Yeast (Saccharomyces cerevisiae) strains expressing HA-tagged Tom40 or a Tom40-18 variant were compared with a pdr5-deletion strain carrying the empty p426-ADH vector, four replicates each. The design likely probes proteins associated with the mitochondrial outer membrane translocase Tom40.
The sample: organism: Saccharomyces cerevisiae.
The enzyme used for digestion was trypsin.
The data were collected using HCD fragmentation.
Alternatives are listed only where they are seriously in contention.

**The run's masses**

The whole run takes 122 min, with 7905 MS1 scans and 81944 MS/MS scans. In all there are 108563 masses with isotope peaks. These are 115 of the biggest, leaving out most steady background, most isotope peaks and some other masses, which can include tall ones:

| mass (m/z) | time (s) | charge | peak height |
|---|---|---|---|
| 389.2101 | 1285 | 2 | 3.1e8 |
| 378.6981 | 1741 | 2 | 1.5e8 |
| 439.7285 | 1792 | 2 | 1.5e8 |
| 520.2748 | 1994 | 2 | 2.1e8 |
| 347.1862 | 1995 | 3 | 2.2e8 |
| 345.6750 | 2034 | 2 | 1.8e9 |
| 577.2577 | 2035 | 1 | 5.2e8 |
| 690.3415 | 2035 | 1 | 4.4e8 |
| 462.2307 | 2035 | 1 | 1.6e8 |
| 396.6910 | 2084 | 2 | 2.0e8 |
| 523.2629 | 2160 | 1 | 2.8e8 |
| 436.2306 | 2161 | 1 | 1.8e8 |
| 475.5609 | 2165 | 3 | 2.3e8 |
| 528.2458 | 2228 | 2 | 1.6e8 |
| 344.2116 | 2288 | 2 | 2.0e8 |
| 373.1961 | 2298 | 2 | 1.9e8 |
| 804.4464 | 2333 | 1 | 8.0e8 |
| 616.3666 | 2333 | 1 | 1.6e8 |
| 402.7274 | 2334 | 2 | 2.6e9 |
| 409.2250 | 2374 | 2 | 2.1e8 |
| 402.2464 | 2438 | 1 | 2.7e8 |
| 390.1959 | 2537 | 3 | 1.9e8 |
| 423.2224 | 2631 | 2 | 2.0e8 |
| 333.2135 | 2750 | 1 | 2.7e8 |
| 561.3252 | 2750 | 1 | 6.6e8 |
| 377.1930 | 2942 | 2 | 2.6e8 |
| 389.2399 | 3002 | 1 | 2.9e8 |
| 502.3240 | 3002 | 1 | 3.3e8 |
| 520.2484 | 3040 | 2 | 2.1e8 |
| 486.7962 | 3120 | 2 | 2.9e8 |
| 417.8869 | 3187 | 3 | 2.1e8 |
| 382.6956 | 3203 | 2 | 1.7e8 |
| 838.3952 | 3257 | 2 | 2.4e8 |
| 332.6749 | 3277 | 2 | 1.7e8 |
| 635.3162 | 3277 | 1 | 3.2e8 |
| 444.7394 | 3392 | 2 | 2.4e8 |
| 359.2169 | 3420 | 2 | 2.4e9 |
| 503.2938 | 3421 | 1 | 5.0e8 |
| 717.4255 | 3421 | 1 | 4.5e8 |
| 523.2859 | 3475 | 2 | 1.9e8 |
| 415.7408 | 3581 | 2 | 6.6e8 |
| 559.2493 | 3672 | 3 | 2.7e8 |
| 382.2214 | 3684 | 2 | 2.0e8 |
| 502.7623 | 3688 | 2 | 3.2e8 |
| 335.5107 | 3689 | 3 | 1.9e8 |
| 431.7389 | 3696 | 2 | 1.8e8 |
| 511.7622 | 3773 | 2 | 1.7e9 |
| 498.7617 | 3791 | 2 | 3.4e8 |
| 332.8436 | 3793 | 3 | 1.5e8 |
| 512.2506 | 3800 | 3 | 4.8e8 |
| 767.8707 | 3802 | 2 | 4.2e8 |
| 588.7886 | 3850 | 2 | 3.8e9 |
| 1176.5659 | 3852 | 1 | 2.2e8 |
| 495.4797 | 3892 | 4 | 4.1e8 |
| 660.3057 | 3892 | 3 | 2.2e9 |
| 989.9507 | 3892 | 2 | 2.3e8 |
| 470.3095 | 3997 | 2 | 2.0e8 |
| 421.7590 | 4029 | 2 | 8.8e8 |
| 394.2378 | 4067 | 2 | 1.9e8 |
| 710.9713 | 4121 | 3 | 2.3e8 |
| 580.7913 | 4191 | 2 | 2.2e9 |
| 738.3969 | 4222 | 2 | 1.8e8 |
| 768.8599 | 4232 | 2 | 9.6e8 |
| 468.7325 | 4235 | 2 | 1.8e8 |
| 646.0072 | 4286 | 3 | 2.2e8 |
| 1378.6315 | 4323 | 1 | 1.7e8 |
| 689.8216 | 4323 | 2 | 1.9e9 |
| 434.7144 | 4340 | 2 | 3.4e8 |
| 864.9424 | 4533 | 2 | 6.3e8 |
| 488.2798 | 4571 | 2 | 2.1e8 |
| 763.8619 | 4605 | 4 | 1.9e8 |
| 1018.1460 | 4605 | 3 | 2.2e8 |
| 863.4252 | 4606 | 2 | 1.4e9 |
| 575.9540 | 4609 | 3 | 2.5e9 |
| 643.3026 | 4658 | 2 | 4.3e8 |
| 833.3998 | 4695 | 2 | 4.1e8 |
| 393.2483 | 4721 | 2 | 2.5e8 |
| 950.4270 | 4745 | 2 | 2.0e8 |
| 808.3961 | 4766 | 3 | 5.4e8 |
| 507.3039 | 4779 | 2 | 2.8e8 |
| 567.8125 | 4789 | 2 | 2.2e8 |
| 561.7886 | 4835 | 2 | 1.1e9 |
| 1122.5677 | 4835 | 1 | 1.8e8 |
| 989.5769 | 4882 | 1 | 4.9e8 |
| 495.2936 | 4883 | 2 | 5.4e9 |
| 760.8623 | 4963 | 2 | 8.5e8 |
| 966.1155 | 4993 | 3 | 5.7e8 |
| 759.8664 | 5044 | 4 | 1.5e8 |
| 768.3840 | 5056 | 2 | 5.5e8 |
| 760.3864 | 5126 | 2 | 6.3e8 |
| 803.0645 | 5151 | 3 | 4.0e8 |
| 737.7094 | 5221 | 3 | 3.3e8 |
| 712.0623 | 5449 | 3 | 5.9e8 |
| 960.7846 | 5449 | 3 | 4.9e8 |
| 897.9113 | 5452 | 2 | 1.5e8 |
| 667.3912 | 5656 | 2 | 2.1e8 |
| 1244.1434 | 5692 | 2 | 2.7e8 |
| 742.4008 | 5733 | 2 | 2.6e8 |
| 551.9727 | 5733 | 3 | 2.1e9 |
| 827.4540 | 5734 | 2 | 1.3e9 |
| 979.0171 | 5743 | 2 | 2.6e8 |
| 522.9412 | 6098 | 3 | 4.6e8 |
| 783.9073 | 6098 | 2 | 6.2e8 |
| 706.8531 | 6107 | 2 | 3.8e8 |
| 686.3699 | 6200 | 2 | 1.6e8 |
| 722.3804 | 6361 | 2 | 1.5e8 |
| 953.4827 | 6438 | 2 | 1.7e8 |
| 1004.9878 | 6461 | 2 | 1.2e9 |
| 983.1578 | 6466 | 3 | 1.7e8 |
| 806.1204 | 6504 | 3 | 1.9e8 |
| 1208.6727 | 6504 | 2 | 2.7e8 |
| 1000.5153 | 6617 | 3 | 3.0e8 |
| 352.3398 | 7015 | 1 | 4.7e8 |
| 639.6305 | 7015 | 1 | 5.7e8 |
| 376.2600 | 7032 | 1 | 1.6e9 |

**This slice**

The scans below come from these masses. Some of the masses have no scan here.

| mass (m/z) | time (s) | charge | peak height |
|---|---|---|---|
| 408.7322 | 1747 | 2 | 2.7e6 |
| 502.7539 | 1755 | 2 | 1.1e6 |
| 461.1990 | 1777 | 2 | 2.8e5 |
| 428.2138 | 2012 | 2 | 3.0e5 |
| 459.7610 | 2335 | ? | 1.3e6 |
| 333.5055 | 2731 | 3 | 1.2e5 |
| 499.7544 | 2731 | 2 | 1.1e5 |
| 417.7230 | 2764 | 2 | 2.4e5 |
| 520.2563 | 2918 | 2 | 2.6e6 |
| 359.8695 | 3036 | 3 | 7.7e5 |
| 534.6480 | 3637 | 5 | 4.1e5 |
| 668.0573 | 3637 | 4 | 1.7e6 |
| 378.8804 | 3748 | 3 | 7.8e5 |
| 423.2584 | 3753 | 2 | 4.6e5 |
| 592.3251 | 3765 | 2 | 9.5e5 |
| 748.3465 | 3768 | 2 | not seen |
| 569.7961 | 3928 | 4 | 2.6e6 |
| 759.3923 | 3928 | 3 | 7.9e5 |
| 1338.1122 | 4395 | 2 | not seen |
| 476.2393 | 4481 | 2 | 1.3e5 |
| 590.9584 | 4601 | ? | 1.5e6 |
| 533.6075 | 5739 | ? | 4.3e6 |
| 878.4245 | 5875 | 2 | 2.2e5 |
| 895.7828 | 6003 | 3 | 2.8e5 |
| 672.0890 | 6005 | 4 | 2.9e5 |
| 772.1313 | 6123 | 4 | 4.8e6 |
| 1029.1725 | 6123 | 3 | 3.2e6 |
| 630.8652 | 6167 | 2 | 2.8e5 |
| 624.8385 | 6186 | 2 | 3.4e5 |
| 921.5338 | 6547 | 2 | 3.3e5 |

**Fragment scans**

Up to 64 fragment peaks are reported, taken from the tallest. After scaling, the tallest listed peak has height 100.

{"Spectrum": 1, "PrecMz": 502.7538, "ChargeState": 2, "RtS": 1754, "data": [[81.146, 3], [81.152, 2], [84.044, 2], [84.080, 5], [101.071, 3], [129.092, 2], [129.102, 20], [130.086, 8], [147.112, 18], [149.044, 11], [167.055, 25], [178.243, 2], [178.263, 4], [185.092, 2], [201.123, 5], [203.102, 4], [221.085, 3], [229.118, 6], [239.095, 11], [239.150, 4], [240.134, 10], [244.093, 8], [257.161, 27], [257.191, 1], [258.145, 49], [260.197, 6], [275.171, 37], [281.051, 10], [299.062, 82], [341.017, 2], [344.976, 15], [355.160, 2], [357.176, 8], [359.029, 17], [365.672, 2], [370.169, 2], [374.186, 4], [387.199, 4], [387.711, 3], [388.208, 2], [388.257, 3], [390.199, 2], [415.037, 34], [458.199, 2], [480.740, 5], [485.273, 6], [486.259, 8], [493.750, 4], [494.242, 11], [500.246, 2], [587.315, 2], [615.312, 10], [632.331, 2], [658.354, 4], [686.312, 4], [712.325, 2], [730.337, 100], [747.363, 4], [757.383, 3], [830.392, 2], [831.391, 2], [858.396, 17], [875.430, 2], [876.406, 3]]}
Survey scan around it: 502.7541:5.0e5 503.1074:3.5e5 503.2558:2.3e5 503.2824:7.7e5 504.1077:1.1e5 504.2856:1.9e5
Fragment annotation: Imm-E-H2O = 84.044, Imm-K-NH3 = 84.080, Imm-Q = 101.071, y(1)-H2O+ = 129.102, y(1)-NH3+ = 130.086, y(1)+ = 147.112, internal VE-CO = 201.123, a(2)+ = 203.102, internal VE = 229.118, internal DQ = 244.093, y(2)-H2O+ = 257.161, y(2)-NH3+ = 258.145, y(2)+ = 275.171, b(6)++ = 365.672, b(3)-NH3+ = 370.169, b(3)+ = 387.199, y(6)++ = 387.711, y(3)+ = 390.199, precursor-H2O++ = 493.750, precursor-NH3++ = 494.242, internal RVED = 500.246, a(5)+ = 587.315, b(5)+ = 615.312, b(6)-H2O+ = 712.325, b(6)+ = 730.337, y(6)-NH3+ = 757.383, b(7)+ = 858.396
Rank 1: TERVEDQK - 99%

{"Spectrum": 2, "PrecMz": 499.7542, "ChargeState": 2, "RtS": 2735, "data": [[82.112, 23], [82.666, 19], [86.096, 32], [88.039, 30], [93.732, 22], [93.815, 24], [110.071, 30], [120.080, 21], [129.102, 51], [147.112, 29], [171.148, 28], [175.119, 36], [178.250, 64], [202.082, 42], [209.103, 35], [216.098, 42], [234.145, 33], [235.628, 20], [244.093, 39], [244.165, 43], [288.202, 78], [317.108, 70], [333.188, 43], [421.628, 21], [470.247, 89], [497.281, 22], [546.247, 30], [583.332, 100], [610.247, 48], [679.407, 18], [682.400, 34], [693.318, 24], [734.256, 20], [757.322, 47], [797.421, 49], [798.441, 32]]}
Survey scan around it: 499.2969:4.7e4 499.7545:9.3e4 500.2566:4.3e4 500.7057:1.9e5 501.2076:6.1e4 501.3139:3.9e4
Fragment annotation: Imm-L/I = 86.096, Imm-D = 88.039, Imm-H = 110.071, y(1)+ = 175.119, b(2)+ = 202.082, y(4)++ = 235.628, b(3)+ = 317.108, y(3)+ = 333.188, y(4)+ = 470.247, y(5)+ = 583.332, y(6)+ = 682.400, y(7)+ = 797.421
Rank 1: SNDVLHASR - 99%

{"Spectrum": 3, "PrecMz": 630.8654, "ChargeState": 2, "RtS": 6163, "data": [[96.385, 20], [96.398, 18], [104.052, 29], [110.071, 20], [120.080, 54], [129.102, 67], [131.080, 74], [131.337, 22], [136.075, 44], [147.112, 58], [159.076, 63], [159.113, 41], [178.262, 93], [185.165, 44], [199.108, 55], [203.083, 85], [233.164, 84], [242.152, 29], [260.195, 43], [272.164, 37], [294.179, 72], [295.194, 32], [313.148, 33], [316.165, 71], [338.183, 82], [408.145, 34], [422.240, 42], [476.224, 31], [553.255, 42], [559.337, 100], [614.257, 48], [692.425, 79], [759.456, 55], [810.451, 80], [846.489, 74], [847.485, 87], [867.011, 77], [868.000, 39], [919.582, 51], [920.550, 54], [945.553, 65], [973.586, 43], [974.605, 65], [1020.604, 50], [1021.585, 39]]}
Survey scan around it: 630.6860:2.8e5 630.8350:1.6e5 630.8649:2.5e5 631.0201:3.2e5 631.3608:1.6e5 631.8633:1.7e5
Fragment annotation: Imm-M = 104.052, y(1)-H2O+ = 129.102, y(1)+ = 147.112, b(2)+ = 203.083, y(2)+ = 260.195, b(3)+ = 316.165, y(7)+ = 759.456, y(8)+ = 846.489, y(9)+ = 945.553
Rank 1: MAIVSSAIDLIK - 99%

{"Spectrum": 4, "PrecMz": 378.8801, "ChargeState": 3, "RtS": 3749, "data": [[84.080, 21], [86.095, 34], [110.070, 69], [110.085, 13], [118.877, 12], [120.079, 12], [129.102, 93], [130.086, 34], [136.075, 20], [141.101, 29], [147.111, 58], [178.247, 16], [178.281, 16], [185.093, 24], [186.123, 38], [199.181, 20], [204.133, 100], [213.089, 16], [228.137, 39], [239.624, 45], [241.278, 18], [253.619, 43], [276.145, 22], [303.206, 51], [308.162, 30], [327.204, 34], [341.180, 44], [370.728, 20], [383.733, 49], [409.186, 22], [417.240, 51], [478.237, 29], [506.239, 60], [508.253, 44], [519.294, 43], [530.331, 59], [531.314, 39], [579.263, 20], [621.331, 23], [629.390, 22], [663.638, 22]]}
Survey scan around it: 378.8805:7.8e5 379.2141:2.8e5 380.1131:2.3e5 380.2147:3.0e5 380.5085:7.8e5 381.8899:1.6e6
Fragment annotation: Imm-K-NH3 = 84.080, Imm-L/I = 86.095, Imm-H = 110.070, y(1)-H2O+ = 129.102, y(1)-NH3+ = 130.086, y(1)+ = 147.111, a(2)+ = 185.093, y(2)-H2O+ = 186.123, y(2)+ = 204.133, b(2)+ = 213.089, internal IN = 228.137, b(5)++ = 253.619, y(3)+ = 303.206, internal VIN = 327.204, y(7)++ = 383.733, internal DGVH = 409.186, y(4)+ = 417.240, b(5)+ = 506.239, y(10)++ = 519.294, y(5)+ = 530.331, y(6)+ = 629.390
Rank 1: PDGVHVINVGK - 99%

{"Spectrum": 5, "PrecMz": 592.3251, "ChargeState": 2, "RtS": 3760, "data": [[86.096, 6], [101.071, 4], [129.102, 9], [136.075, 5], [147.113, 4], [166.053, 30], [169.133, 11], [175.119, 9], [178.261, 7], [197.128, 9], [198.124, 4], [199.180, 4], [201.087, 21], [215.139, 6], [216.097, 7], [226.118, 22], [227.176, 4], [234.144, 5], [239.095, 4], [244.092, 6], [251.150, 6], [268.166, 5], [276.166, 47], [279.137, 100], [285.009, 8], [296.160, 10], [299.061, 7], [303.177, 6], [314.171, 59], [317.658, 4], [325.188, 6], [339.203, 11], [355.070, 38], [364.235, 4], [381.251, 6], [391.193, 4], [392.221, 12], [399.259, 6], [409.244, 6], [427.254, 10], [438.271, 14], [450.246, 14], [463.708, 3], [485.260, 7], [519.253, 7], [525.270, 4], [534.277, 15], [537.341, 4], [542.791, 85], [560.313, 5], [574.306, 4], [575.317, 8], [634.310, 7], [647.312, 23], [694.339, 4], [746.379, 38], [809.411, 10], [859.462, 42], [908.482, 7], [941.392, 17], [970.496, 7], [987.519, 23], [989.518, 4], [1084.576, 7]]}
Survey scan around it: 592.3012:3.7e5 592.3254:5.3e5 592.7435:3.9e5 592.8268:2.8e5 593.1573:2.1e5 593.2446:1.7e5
Fragment annotation: Imm-L/I = 86.096, Imm-Q = 101.071, a(2)+ = 169.133, y(1)+ = 175.119, b(2)+ = 197.128, internal PQ-CO = 198.124, internal QD-CO = 216.097, internal PQ = 226.118, internal QD = 244.092, y(2)+ = 276.166, b(3)+ = 325.188, internal PQL = 339.203, y(3)+ = 391.193, b(4)+ = 438.271, y(8)-H2O++ = 485.260, y(4)+ = 519.253, y(9)-NH3++ = 534.277, b(5)+ = 537.341, y(9)++ = 542.791, y(5)+ = 647.312, y(6)+ = 746.379, y(7)+ = 859.462, b(8)+ = 908.482, y(8)-NH3+ = 970.496, y(8)+ = 987.519, y(9)+ = 1084.576
Rank 1: VPQLVQQDTR - 99%

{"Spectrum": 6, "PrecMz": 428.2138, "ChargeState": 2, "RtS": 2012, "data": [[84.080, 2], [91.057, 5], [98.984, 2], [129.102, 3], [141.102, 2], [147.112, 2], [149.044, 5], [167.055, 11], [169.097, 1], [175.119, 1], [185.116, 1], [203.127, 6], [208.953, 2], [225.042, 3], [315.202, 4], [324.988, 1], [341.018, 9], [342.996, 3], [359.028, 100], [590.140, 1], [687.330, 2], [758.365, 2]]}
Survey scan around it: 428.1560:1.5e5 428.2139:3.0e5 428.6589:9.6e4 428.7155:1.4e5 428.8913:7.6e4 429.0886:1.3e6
Fragment annotation: Imm-K-NH3 = 84.080, y(1)-H2O+ = 129.102, a(2)+ = 141.102, y(1)+ = 147.112, b(2)+ = 169.097, y(3)+ = 315.202, y(7)+ = 687.330, y(8)+ = 758.365
Rank 1: PADDAAPAK - 85%; or something else - 15%

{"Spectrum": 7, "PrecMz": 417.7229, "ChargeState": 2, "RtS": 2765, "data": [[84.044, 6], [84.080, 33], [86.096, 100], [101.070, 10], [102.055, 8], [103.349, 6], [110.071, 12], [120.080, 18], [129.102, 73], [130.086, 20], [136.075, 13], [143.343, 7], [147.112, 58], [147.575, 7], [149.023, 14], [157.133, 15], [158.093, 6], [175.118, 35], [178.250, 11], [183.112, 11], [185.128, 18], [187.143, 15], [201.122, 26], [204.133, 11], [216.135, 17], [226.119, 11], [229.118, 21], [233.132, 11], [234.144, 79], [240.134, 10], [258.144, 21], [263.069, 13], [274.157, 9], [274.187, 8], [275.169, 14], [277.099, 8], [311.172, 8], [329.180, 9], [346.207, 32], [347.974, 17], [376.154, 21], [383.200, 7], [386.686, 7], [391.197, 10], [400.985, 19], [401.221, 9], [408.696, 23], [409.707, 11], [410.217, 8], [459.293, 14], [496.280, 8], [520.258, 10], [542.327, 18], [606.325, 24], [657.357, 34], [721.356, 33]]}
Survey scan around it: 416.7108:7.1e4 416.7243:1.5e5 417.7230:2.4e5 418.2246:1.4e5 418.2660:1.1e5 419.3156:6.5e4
Fragment annotation: Imm-Q-NH3 = 84.044, Imm-K-NH3 = 84.080, Imm-L/I = 86.096, Imm-Q = 101.070, y(1)-H2O+ = 129.102, y(1)-NH3+ = 130.086, y(1)+ = 147.112, a(2)+ = 201.122, b(2)+ = 229.118, y(2)-NH3+ = 258.144, y(2)+ = 275.169, y(3)-NH3+ = 329.180, y(3)+ = 346.207, b(3)+ = 376.154, y(4)+ = 459.293, y(5)-CH4SO+ = 542.327, y(5)+ = 606.325, y(6)-CH4SO+ = 657.357, y(6)+ = 721.356
Rank 1: LDM[+15.9949]IAQK - 99%

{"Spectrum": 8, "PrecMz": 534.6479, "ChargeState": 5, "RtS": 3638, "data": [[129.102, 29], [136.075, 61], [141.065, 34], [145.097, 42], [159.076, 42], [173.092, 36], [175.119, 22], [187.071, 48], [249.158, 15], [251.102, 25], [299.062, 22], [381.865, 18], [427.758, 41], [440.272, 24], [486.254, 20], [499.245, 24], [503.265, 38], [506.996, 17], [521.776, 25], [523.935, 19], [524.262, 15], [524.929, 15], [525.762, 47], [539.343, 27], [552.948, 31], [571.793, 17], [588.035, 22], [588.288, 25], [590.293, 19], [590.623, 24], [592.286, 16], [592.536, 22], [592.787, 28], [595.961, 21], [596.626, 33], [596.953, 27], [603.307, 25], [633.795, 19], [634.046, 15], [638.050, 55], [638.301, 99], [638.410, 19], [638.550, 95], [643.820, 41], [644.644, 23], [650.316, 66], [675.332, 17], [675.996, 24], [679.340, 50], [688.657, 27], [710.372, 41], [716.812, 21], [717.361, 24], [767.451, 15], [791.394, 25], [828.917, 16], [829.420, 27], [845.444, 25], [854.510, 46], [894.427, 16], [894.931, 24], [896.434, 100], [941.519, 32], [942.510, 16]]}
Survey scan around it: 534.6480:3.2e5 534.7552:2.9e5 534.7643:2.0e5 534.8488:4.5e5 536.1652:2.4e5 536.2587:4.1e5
Fragment annotation: y(1)+ = 175.119, y(14)+++ = 486.254, y(9)++ = 503.265, y(10)++ = 571.793, y(17)+++ = 596.626, y(12)++ = 643.820, y(19)+++ = 675.332, y(13)++ = 679.340, y(17)++ = 894.427, y(17)++ isotope = 894.931
Rank 1: C[+71.0371]EENVHVSEDVAGSHGSFTNARPR - 90%

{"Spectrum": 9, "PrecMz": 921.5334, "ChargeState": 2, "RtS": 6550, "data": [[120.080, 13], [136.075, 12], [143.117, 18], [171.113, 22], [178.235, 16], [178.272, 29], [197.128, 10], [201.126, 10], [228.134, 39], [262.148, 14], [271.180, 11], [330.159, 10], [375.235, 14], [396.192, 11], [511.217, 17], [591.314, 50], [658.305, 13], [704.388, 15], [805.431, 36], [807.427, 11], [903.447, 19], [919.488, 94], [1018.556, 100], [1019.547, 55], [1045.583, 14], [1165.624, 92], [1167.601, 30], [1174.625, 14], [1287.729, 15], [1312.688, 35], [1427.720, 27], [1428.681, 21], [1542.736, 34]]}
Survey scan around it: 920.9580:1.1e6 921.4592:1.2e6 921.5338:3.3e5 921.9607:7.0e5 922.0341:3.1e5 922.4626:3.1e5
Fragment annotation: a(2)+ = 143.117, b(2)+ = 171.113, y(10)+ = 1045.583, y(11)+ = 1174.625, y(12)+ = 1287.729
Rank 1: GIVTALLESDVNIALVSK - 60%; or something else - 40%

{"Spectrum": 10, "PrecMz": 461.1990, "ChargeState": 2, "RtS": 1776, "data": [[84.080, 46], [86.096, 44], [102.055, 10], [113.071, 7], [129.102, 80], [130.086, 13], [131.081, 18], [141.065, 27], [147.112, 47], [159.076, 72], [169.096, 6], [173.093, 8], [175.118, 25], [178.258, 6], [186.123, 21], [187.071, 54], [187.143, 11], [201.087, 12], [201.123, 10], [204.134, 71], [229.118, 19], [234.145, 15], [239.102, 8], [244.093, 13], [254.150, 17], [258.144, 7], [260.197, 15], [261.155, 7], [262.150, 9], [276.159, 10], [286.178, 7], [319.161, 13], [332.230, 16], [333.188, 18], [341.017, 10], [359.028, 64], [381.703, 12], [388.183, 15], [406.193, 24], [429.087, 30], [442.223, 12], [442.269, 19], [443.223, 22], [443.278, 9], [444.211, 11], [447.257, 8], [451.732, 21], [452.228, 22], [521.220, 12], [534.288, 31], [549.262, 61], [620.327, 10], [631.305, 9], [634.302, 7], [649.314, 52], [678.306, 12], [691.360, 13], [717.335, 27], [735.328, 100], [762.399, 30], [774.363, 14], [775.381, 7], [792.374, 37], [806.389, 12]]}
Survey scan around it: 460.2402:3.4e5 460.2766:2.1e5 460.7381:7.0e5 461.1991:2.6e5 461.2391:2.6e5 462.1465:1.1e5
Fragment annotation: Imm-E = 102.055, a(2)+ = 159.076, y(1)+ = 175.118, b(2)+ = 187.071, b(3)+ = 244.093, y(2)+ = 262.150, y(3)+ = 333.188, y(5)+ = 549.262, y(6)+ = 678.306, y(7)+ = 735.328
Rank 1: GEGESEASR - 99%

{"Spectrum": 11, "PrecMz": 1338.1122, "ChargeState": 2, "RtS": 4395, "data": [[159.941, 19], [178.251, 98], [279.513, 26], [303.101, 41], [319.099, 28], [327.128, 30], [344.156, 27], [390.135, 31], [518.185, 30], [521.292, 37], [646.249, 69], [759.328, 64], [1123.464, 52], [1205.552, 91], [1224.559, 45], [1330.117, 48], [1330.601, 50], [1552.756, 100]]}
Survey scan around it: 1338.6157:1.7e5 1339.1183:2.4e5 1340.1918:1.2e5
Fragment annotation: b(2)+ = 303.101, internal SQQ = 344.156, b(3)+ = 390.135, b(4)+ = 518.185, y(5)+ = 521.292, b(5)+ = 646.249, b(6)+ = 759.328, b(9)+ = 1123.464, y(12)+ = 1205.552, y(15)+ = 1552.756
Rank 1: [+42.0106]-MESQQLSNYPHISHGSAC[+71.0371]ASVTSK - 90%

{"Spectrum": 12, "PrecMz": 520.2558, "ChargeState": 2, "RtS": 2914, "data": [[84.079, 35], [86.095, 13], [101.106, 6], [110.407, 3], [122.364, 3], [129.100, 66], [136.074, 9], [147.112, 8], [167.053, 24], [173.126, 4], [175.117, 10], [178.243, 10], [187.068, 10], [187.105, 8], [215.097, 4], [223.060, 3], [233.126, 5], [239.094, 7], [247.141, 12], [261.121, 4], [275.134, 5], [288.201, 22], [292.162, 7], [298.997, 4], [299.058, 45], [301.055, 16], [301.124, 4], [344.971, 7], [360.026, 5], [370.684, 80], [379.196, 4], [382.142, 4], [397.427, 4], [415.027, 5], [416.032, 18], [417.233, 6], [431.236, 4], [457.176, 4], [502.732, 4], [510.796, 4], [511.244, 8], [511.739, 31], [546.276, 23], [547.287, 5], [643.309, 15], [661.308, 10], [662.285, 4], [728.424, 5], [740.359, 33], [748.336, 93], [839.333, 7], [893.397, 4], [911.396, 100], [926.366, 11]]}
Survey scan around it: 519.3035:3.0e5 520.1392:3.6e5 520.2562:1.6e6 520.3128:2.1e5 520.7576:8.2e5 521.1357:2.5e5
Fragment annotation: Imm-K-NH3 = 84.079, Imm-L/I = 86.095, a(1)+ = 101.106, Imm-Y = 136.074, y(1)+ = 175.117, b(2)-NH3+ = 275.134, y(2)+ = 288.201, b(2)+ = 292.162, b(3)+ = 379.196, y(3)+ = 417.233, precursor-H2O++ = 511.244, precursor-NH3++ = 511.739, y(4)+ = 546.276, y(5)-H2O+ = 643.309, y(5)+ = 661.308, y(6)+ = 748.336, y(7)-H2O+ = 893.397, y(7)+ = 911.396
Rank 1: KYSDEELR - 99%

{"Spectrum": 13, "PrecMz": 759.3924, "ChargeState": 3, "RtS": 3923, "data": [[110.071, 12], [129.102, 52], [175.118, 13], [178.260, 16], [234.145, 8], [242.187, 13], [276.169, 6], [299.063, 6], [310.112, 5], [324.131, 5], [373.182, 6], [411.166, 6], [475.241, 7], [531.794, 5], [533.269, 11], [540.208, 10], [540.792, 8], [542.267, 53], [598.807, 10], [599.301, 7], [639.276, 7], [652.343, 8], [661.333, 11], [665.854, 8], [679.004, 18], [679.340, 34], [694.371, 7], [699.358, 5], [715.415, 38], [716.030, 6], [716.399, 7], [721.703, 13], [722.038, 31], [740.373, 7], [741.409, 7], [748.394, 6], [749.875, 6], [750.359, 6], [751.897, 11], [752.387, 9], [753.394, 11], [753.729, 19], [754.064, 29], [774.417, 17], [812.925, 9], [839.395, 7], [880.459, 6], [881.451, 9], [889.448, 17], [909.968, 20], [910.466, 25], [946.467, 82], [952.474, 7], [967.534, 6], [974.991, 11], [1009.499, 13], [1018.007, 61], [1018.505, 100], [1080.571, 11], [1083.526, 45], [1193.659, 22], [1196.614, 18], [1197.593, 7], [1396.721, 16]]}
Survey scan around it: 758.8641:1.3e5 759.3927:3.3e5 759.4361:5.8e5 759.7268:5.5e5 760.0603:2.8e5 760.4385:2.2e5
Fragment annotation: Imm-H = 110.071, y(1)+ = 175.118, b(2)+ = 242.187, internal EGH = 324.131, internal SEGH = 411.166, b(9)-H2O++ = 475.241, b(10)-H2O++ = 531.794, y(4)+ = 533.269, b(10)++ = 540.792, y(9)++ = 542.267, y(10)++ = 598.807, b(6)+ = 652.343, y(5)+ = 661.333, b(12)++ = 665.854, y(18)+++ = 679.004, y(18)+++ isotope = 679.340, b(13)++ = 694.371, y(19)+++ = 721.703, y(19)+++ isotope = 722.038, y(13)++ = 748.394, b(14)++ = 751.897, precursor-H2O+++ = 753.394, precursor-NH3+++ = 753.729, precursor-NH3+++ isotope = 754.064, y(6)+ = 774.417, y(14)++ = 812.925, b(8)+ = 880.459, y(15)++ = 881.451, y(7)+ = 889.448, y(16)++ = 909.968, y(16)++ isotope = 910.466, y(8)+ = 946.467, y(18)-NH3++ = 1009.499, y(18)++ = 1018.007, y(18)++ isotope = 1018.505, b(10)+ = 1080.571, y(9)+ = 1083.526, b(11)+ = 1193.659, y(10)+ = 1196.614, y(12)+ = 1396.721
Rank 1: LKSEGHEVSILHGDLQTQER - 99%

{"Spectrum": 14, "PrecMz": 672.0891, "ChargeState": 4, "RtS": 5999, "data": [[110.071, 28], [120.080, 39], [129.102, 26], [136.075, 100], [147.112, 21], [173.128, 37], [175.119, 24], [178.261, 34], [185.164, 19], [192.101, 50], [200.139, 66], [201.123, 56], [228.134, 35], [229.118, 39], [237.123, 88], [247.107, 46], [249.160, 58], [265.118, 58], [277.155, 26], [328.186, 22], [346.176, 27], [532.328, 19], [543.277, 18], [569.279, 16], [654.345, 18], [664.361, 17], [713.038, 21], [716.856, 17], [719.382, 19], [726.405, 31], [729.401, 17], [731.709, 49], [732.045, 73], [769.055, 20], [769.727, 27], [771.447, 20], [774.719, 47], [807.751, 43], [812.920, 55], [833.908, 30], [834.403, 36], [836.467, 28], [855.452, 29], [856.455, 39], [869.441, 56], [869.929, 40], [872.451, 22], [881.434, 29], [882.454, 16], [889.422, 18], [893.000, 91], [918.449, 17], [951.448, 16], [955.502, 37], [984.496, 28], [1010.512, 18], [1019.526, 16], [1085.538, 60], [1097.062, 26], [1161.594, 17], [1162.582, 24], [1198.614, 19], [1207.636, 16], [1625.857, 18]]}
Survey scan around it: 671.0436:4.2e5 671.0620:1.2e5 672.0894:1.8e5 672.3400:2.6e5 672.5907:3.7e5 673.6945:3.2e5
Fragment annotation: Imm-H = 110.071, Imm-F = 120.080, Imm-Y = 136.075, internal TV-CO = 173.128, y(1)+ = 175.119, internal VQ-CO = 200.139, internal TV = 201.123, internal VQ = 228.134, internal VE = 229.118, a(2)+ = 237.123, b(2)-H2O+ = 247.107, b(2)+ = 265.118, b(3)-H2O+ = 346.176, y(4)+ = 532.328, y(9)++ = 543.277, y(6)+ = 726.405, y(19)+++ = 731.709, y(19)+++ isotope = 732.045, y(20)+++ = 774.719, y(21)+++ = 807.751, y(14)++ = 812.920, y(7)+ = 855.452, y(15)-H2O++ = 872.451, y(15)++ = 881.434, y(8)+ = 984.496, y(17)-NH3++ = 1010.512, y(9)+ = 1085.538, y(19)++ = 1097.062, y(20)++ = 1161.594, y(10)+ = 1198.614
Rank 1: YTVEGVQFHPESILTEEGHLMIR - 99%

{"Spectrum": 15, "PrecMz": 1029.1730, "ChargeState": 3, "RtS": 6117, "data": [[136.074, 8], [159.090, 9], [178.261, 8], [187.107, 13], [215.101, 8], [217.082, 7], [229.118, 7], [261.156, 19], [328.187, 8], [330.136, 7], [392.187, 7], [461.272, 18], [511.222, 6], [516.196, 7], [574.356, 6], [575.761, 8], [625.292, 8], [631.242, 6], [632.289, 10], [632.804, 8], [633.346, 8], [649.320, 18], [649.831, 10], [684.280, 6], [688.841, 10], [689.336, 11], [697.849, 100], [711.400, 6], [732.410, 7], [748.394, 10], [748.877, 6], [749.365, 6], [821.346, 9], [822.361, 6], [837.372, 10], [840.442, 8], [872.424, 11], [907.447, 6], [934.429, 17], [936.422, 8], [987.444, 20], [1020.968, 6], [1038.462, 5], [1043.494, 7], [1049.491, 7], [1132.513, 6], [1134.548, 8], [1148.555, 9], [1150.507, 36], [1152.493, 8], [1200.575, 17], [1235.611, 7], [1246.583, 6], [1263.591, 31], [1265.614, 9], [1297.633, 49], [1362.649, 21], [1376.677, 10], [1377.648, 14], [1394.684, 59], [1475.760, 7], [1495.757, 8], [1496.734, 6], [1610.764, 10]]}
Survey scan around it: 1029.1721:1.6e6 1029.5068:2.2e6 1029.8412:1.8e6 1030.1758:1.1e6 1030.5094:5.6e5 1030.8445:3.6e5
Fragment annotation: Imm-Y = 136.074, Imm-W = 159.090, a(2)+ = 187.107, b(2)+ = 215.101, internal DT = 217.082, internal LD = 229.118, y(2)+ = 261.156, internal VID = 328.187, b(3)+ = 330.136, y(4)+ = 461.272, y(5)+ = 574.356, b(9)++ = 575.761, b(5)+ = 631.242, b(10)++ = 632.289, y(12)++ = 649.320, y(13)-H2O++ = 688.841, y(13)-NH3++ = 689.336, y(13)++ = 697.849, y(7)+ = 840.442, b(7)+ = 872.424, b(8)+ = 987.444, b(9)-H2O+ = 1132.513, b(9)+ = 1150.507, y(11)+ = 1200.575, b(10)-NH3+ = 1246.583, b(10)+ = 1263.591, y(12)+ = 1297.633, b(11)+ = 1362.649, y(13)-H2O+ = 1376.677, y(13)-NH3+ = 1377.648, y(13)+ = 1394.684, b(12)+ = 1475.760, y(14)+ = 1495.757, y(15)+ = 1610.764
Rank 1: DVDWDKLDYLVIDTPPGTSDEHISINK - 99%

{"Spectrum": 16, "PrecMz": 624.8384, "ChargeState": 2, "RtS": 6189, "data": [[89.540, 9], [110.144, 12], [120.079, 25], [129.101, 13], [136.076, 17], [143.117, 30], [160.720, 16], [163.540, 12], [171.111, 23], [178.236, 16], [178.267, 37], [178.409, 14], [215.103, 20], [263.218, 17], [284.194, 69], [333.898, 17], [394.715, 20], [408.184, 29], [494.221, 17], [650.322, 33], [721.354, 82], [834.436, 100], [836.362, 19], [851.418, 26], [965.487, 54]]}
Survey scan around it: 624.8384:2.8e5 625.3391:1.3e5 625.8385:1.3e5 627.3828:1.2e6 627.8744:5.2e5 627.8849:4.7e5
Fragment annotation: y(1)-H2O+ = 129.101, a(2)+ = 143.117, b(2)+ = 171.111, b(3)+ = 284.194, y(3)+ = 408.184, y(5)+ = 650.322, y(6)+ = 721.354, y(7)+ = 834.436, y(8)+ = 965.487
Rank 1: GLLMLAELSC[+71.0371]K - 90%

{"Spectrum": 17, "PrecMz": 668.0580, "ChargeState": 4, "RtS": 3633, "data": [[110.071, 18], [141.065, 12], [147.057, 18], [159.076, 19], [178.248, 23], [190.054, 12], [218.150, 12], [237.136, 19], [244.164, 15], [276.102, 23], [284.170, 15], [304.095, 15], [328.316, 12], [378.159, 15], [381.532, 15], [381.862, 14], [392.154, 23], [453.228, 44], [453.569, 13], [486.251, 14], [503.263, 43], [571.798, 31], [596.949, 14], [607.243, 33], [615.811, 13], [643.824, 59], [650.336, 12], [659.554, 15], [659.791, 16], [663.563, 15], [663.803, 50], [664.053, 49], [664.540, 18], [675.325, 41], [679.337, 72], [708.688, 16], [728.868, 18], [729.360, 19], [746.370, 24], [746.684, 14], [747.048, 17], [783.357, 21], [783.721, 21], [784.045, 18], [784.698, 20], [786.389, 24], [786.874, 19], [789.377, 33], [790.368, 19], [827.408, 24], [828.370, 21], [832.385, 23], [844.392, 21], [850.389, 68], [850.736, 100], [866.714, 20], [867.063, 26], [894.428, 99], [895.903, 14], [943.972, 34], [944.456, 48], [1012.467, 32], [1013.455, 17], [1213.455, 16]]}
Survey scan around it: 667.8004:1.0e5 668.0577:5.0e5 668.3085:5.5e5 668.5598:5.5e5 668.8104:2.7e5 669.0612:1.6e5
The same neutral mass as scan 8, in a different charge state and at about the same time. Recurring here: that scan's y(9)++, y(10)++, y(12)++, y(13)++, y(14)+++, y(17)++ and y(19)+++.
Fragment annotation: Imm-H = 110.071, a(1)+ = 147.057, internal VH = 237.136, a(2)+ = 276.102, b(2)+ = 304.095, y(10)+++ = 381.532, b(6)++ = 392.154, y(13)+++ = 453.228, y(14)+++ = 486.251, y(9)++ = 503.263, y(10)++ = 571.798, b(10)++ = 607.243, y(12)++ = 643.824, precursor-H2O++++ = 663.563, precursor-NH3++++ = 663.803, precursor-NH3++++ isotope = 664.053, y(19)+++ = 675.325, y(13)++ = 679.337, y(14)++ = 728.868, y(21)+++ = 746.370, y(15)++ = 786.389, y(22)+++ = 789.377, b(23)+++ = 832.385, y(17)++ = 894.428, y(18)++ = 943.972
Rank 1: C[+71.0371]EENVHVSEDVAGSHGSFTNARPR - 90%

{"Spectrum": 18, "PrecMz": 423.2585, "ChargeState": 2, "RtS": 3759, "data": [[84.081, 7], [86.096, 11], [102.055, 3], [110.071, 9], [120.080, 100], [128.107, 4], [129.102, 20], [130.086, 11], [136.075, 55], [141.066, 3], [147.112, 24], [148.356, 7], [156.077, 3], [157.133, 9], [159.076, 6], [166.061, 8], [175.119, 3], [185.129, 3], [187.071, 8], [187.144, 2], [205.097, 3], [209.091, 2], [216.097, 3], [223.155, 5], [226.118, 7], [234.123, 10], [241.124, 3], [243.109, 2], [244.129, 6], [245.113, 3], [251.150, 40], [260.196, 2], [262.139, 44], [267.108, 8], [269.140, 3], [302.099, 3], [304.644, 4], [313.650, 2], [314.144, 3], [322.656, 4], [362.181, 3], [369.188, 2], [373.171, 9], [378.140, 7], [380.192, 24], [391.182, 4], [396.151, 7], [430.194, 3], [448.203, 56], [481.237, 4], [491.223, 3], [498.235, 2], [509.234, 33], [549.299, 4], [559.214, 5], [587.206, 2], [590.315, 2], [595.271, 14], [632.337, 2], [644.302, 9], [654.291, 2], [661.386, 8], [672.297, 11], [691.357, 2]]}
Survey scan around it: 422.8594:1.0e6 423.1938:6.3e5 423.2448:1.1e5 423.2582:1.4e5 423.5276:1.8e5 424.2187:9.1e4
Fragment annotation: none made
Rank 1: no peptide assigned

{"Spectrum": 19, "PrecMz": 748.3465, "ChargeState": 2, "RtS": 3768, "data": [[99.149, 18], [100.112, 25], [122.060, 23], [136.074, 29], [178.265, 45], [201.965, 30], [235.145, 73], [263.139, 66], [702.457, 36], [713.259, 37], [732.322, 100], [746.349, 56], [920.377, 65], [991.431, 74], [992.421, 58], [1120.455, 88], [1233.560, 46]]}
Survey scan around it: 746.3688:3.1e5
Fragment annotation: Imm-Y = 136.074, a(2)+ = 235.145, b(2)+ = 263.139, y(6)+ = 746.349, y(7)+ = 920.377, y(8)+ = 991.431, y(9)+ = 1120.455, y(10)+ = 1233.560
Rank 1: VYIEAC[+71.0371]ANEEQR - 90%

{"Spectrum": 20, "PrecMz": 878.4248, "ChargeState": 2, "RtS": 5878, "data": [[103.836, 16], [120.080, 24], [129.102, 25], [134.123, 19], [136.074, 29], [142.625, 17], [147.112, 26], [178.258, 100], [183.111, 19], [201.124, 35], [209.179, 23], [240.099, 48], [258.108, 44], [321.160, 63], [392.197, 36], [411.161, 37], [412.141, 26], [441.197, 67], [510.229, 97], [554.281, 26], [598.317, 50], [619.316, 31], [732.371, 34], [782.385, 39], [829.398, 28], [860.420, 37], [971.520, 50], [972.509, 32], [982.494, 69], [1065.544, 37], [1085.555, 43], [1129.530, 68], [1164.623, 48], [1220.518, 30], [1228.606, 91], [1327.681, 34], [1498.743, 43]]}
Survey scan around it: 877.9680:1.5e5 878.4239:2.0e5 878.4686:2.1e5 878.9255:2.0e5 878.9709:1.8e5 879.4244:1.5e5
Fragment annotation: y(1)-H2O+ = 129.102, Imm-Y = 136.074, y(1)+ = 147.112, internal SL-H2O = 183.111, internal SL = 201.124, b(2)-H2O+ = 240.099, b(2)+ = 258.108, y(2)+ = 321.160, y(3)+ = 392.197, b(4)-H2O+ = 411.161, b(4)-NH3+ = 412.141, b(5)-H2O+ = 510.229, y(5)+ = 619.316, y(6)+ = 782.385, y(8)+ = 982.494, y(9)-CH4SO+ = 1065.544, y(9)+ = 1129.530, y(10)+ = 1228.606, y(11)+ = 1327.681, y(13)+ = 1498.743
Rank 1: EQGNVVM[+15.9949]SLYNLAC[+71.0371]K - 90%

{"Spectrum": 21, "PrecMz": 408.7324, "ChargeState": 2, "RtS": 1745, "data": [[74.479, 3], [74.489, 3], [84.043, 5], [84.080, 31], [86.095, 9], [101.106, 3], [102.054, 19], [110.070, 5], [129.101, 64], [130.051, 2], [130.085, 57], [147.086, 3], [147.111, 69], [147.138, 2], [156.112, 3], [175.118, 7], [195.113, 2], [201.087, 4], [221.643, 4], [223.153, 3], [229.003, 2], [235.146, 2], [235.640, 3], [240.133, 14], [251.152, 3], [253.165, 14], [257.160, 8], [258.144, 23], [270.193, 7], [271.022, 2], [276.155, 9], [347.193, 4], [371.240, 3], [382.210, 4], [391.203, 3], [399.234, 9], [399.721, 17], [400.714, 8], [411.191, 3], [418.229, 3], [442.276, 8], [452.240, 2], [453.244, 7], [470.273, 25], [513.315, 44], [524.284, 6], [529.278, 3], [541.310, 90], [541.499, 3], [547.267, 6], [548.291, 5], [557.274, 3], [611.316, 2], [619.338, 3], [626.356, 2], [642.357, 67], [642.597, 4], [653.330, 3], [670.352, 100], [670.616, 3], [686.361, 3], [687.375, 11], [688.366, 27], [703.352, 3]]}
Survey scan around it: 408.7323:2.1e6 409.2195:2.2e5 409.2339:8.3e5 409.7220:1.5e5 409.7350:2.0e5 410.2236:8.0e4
Fragment annotation: Imm-E-H2O = 84.043, Imm-K-NH3 = 84.080, Imm-L/I = 86.095, Imm-K = 101.106, Imm-E = 102.054, y(1)-H2O+ = 129.101, y(1)-NH3+ = 130.085, y(1)+ = 147.111, internal EA = 201.087, b(4)++ = 235.640, b(2)-NH3+ = 253.165, y(2)-H2O+ = 258.144, b(2)+ = 270.193, y(2)+ = 276.155, y(3)+ = 347.193, a(3)+ = 371.240, b(3)-NH3+ = 382.210, b(3)+ = 399.234, precursor-H2O++ = 399.721, y(4)+ = 418.229, a(4)+ = 442.276, b(4)-NH3+ = 453.244, b(4)+ = 470.273, a(5)+ = 513.315, b(5)-NH3+ = 524.284, b(5)+ = 541.310, y(5)+ = 547.267, a(6)+ = 642.357, b(6)-NH3+ = 653.330, b(6)+ = 670.352
Rank 1: IREAAEK - 99%

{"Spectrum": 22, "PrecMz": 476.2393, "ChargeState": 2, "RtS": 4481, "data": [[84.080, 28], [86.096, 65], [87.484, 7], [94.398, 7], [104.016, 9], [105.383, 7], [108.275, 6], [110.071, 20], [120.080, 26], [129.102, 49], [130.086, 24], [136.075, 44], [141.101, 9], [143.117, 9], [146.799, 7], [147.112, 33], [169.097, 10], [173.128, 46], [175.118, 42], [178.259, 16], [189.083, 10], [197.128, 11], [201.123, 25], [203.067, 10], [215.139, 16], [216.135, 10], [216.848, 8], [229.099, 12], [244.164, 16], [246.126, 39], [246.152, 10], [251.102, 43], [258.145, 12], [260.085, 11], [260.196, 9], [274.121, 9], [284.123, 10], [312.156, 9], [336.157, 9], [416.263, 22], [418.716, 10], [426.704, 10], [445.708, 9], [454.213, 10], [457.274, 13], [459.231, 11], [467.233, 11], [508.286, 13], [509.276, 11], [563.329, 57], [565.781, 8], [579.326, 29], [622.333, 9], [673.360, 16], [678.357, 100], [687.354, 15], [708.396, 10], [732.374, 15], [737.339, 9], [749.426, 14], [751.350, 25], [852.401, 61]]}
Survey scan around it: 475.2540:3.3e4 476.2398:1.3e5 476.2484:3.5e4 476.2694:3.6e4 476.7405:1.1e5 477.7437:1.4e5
Fragment annotation: Imm-L/I = 86.096, Imm-F = 120.080, y(1)+ = 175.118, a(2)+ = 246.126, y(2)+ = 246.152, b(2)+ = 274.121, y(4)+ = 416.263, y(7)++ = 426.704, precursor-H2O++ = 467.233, y(5)+ = 563.329, y(6)+ = 678.357, y(7)+ = 852.401
Rank 1: VC[+71.0371]DFGLAR - 90%

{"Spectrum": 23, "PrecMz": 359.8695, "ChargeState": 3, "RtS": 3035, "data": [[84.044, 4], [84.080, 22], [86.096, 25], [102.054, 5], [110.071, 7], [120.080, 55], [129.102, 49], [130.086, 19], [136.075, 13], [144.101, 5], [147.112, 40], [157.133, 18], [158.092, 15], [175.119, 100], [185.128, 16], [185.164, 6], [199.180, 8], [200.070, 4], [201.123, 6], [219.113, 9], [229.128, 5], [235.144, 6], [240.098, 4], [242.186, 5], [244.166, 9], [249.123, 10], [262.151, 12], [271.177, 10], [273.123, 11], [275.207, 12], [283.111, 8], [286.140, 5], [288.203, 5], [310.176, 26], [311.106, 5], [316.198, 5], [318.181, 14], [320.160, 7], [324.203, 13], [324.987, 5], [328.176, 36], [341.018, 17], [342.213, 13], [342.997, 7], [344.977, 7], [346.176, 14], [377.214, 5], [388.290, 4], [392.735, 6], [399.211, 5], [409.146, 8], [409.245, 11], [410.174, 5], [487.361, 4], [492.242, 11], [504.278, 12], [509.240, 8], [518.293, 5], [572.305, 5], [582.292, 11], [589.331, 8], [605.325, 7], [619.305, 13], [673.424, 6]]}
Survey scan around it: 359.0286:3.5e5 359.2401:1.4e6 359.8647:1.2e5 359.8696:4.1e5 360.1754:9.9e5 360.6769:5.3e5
Fragment annotation: Imm-E-H2O = 84.044, Imm-K-NH3 = 84.080, Imm-L/I = 86.096, Imm-E = 102.054, Imm-F = 120.080, y(1)-H2O+ = 129.102, y(1)-NH3+ = 130.086, y(1)+ = 147.112, a(2)+ = 249.123, y(2)+ = 275.207, internal GEV = 286.140, y(3)+ = 388.290, y(7)-NH3++ = 392.735, y(4)+ = 487.361, y(6)+ = 673.424
Rank 1: FEQGEVIKK - 99%

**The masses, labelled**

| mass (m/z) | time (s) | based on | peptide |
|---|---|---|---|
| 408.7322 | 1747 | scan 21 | IREAAEK |
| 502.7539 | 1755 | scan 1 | TERVEDQK |
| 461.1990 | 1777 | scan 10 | GEGESEASR |
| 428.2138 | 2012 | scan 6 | PADDAAPAK |
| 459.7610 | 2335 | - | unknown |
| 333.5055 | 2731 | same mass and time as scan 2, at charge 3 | SNDVLHASR |
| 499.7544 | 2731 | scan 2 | SNDVLHASR |
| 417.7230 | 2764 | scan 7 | LDM[+15.9949]IAQK |
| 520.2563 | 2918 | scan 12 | KYSDEELR |
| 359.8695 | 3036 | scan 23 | FEQGEVIKK |
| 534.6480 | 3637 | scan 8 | C[+71.0371]EENVHVSEDVAGSHGSFTNARPR |
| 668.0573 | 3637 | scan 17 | C[+71.0371]EENVHVSEDVAGSHGSFTNARPR |
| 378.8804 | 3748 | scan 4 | PDGVHVINVGK |
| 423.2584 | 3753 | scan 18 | unknown |
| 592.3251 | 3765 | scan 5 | VPQLVQQDTR |
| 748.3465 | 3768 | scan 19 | VYIEAC[+71.0371]ANEEQR |
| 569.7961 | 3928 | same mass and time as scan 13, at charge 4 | LKSEGHEVSILHGDLQTQER |
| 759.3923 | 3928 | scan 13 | LKSEGHEVSILHGDLQTQER |
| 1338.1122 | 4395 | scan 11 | [+42.0106]-MESQQLSNYPHISHGSAC[+71.0371]ASVTSK |
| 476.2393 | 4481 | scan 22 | VC[+71.0371]DFGLAR |
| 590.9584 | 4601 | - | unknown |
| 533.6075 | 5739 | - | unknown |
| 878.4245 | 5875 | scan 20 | EQGNVVM[+15.9949]SLYNLAC[+71.0371]K |
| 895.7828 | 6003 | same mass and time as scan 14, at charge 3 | YTVEGVQFHPESILTEEGHLMIR |
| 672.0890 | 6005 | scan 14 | YTVEGVQFHPESILTEEGHLMIR |
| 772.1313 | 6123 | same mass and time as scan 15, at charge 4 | DVDWDKLDYLVIDTPPGTSDEHISINK |
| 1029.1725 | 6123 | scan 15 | DVDWDKLDYLVIDTPPGTSDEHISINK |
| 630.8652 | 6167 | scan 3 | MAIVSSAIDLIK |
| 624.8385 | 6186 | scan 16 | GLLMLAELSC[+71.0371]K |
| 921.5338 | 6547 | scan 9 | GIVTALLESDVNIALVSK (uncertain) |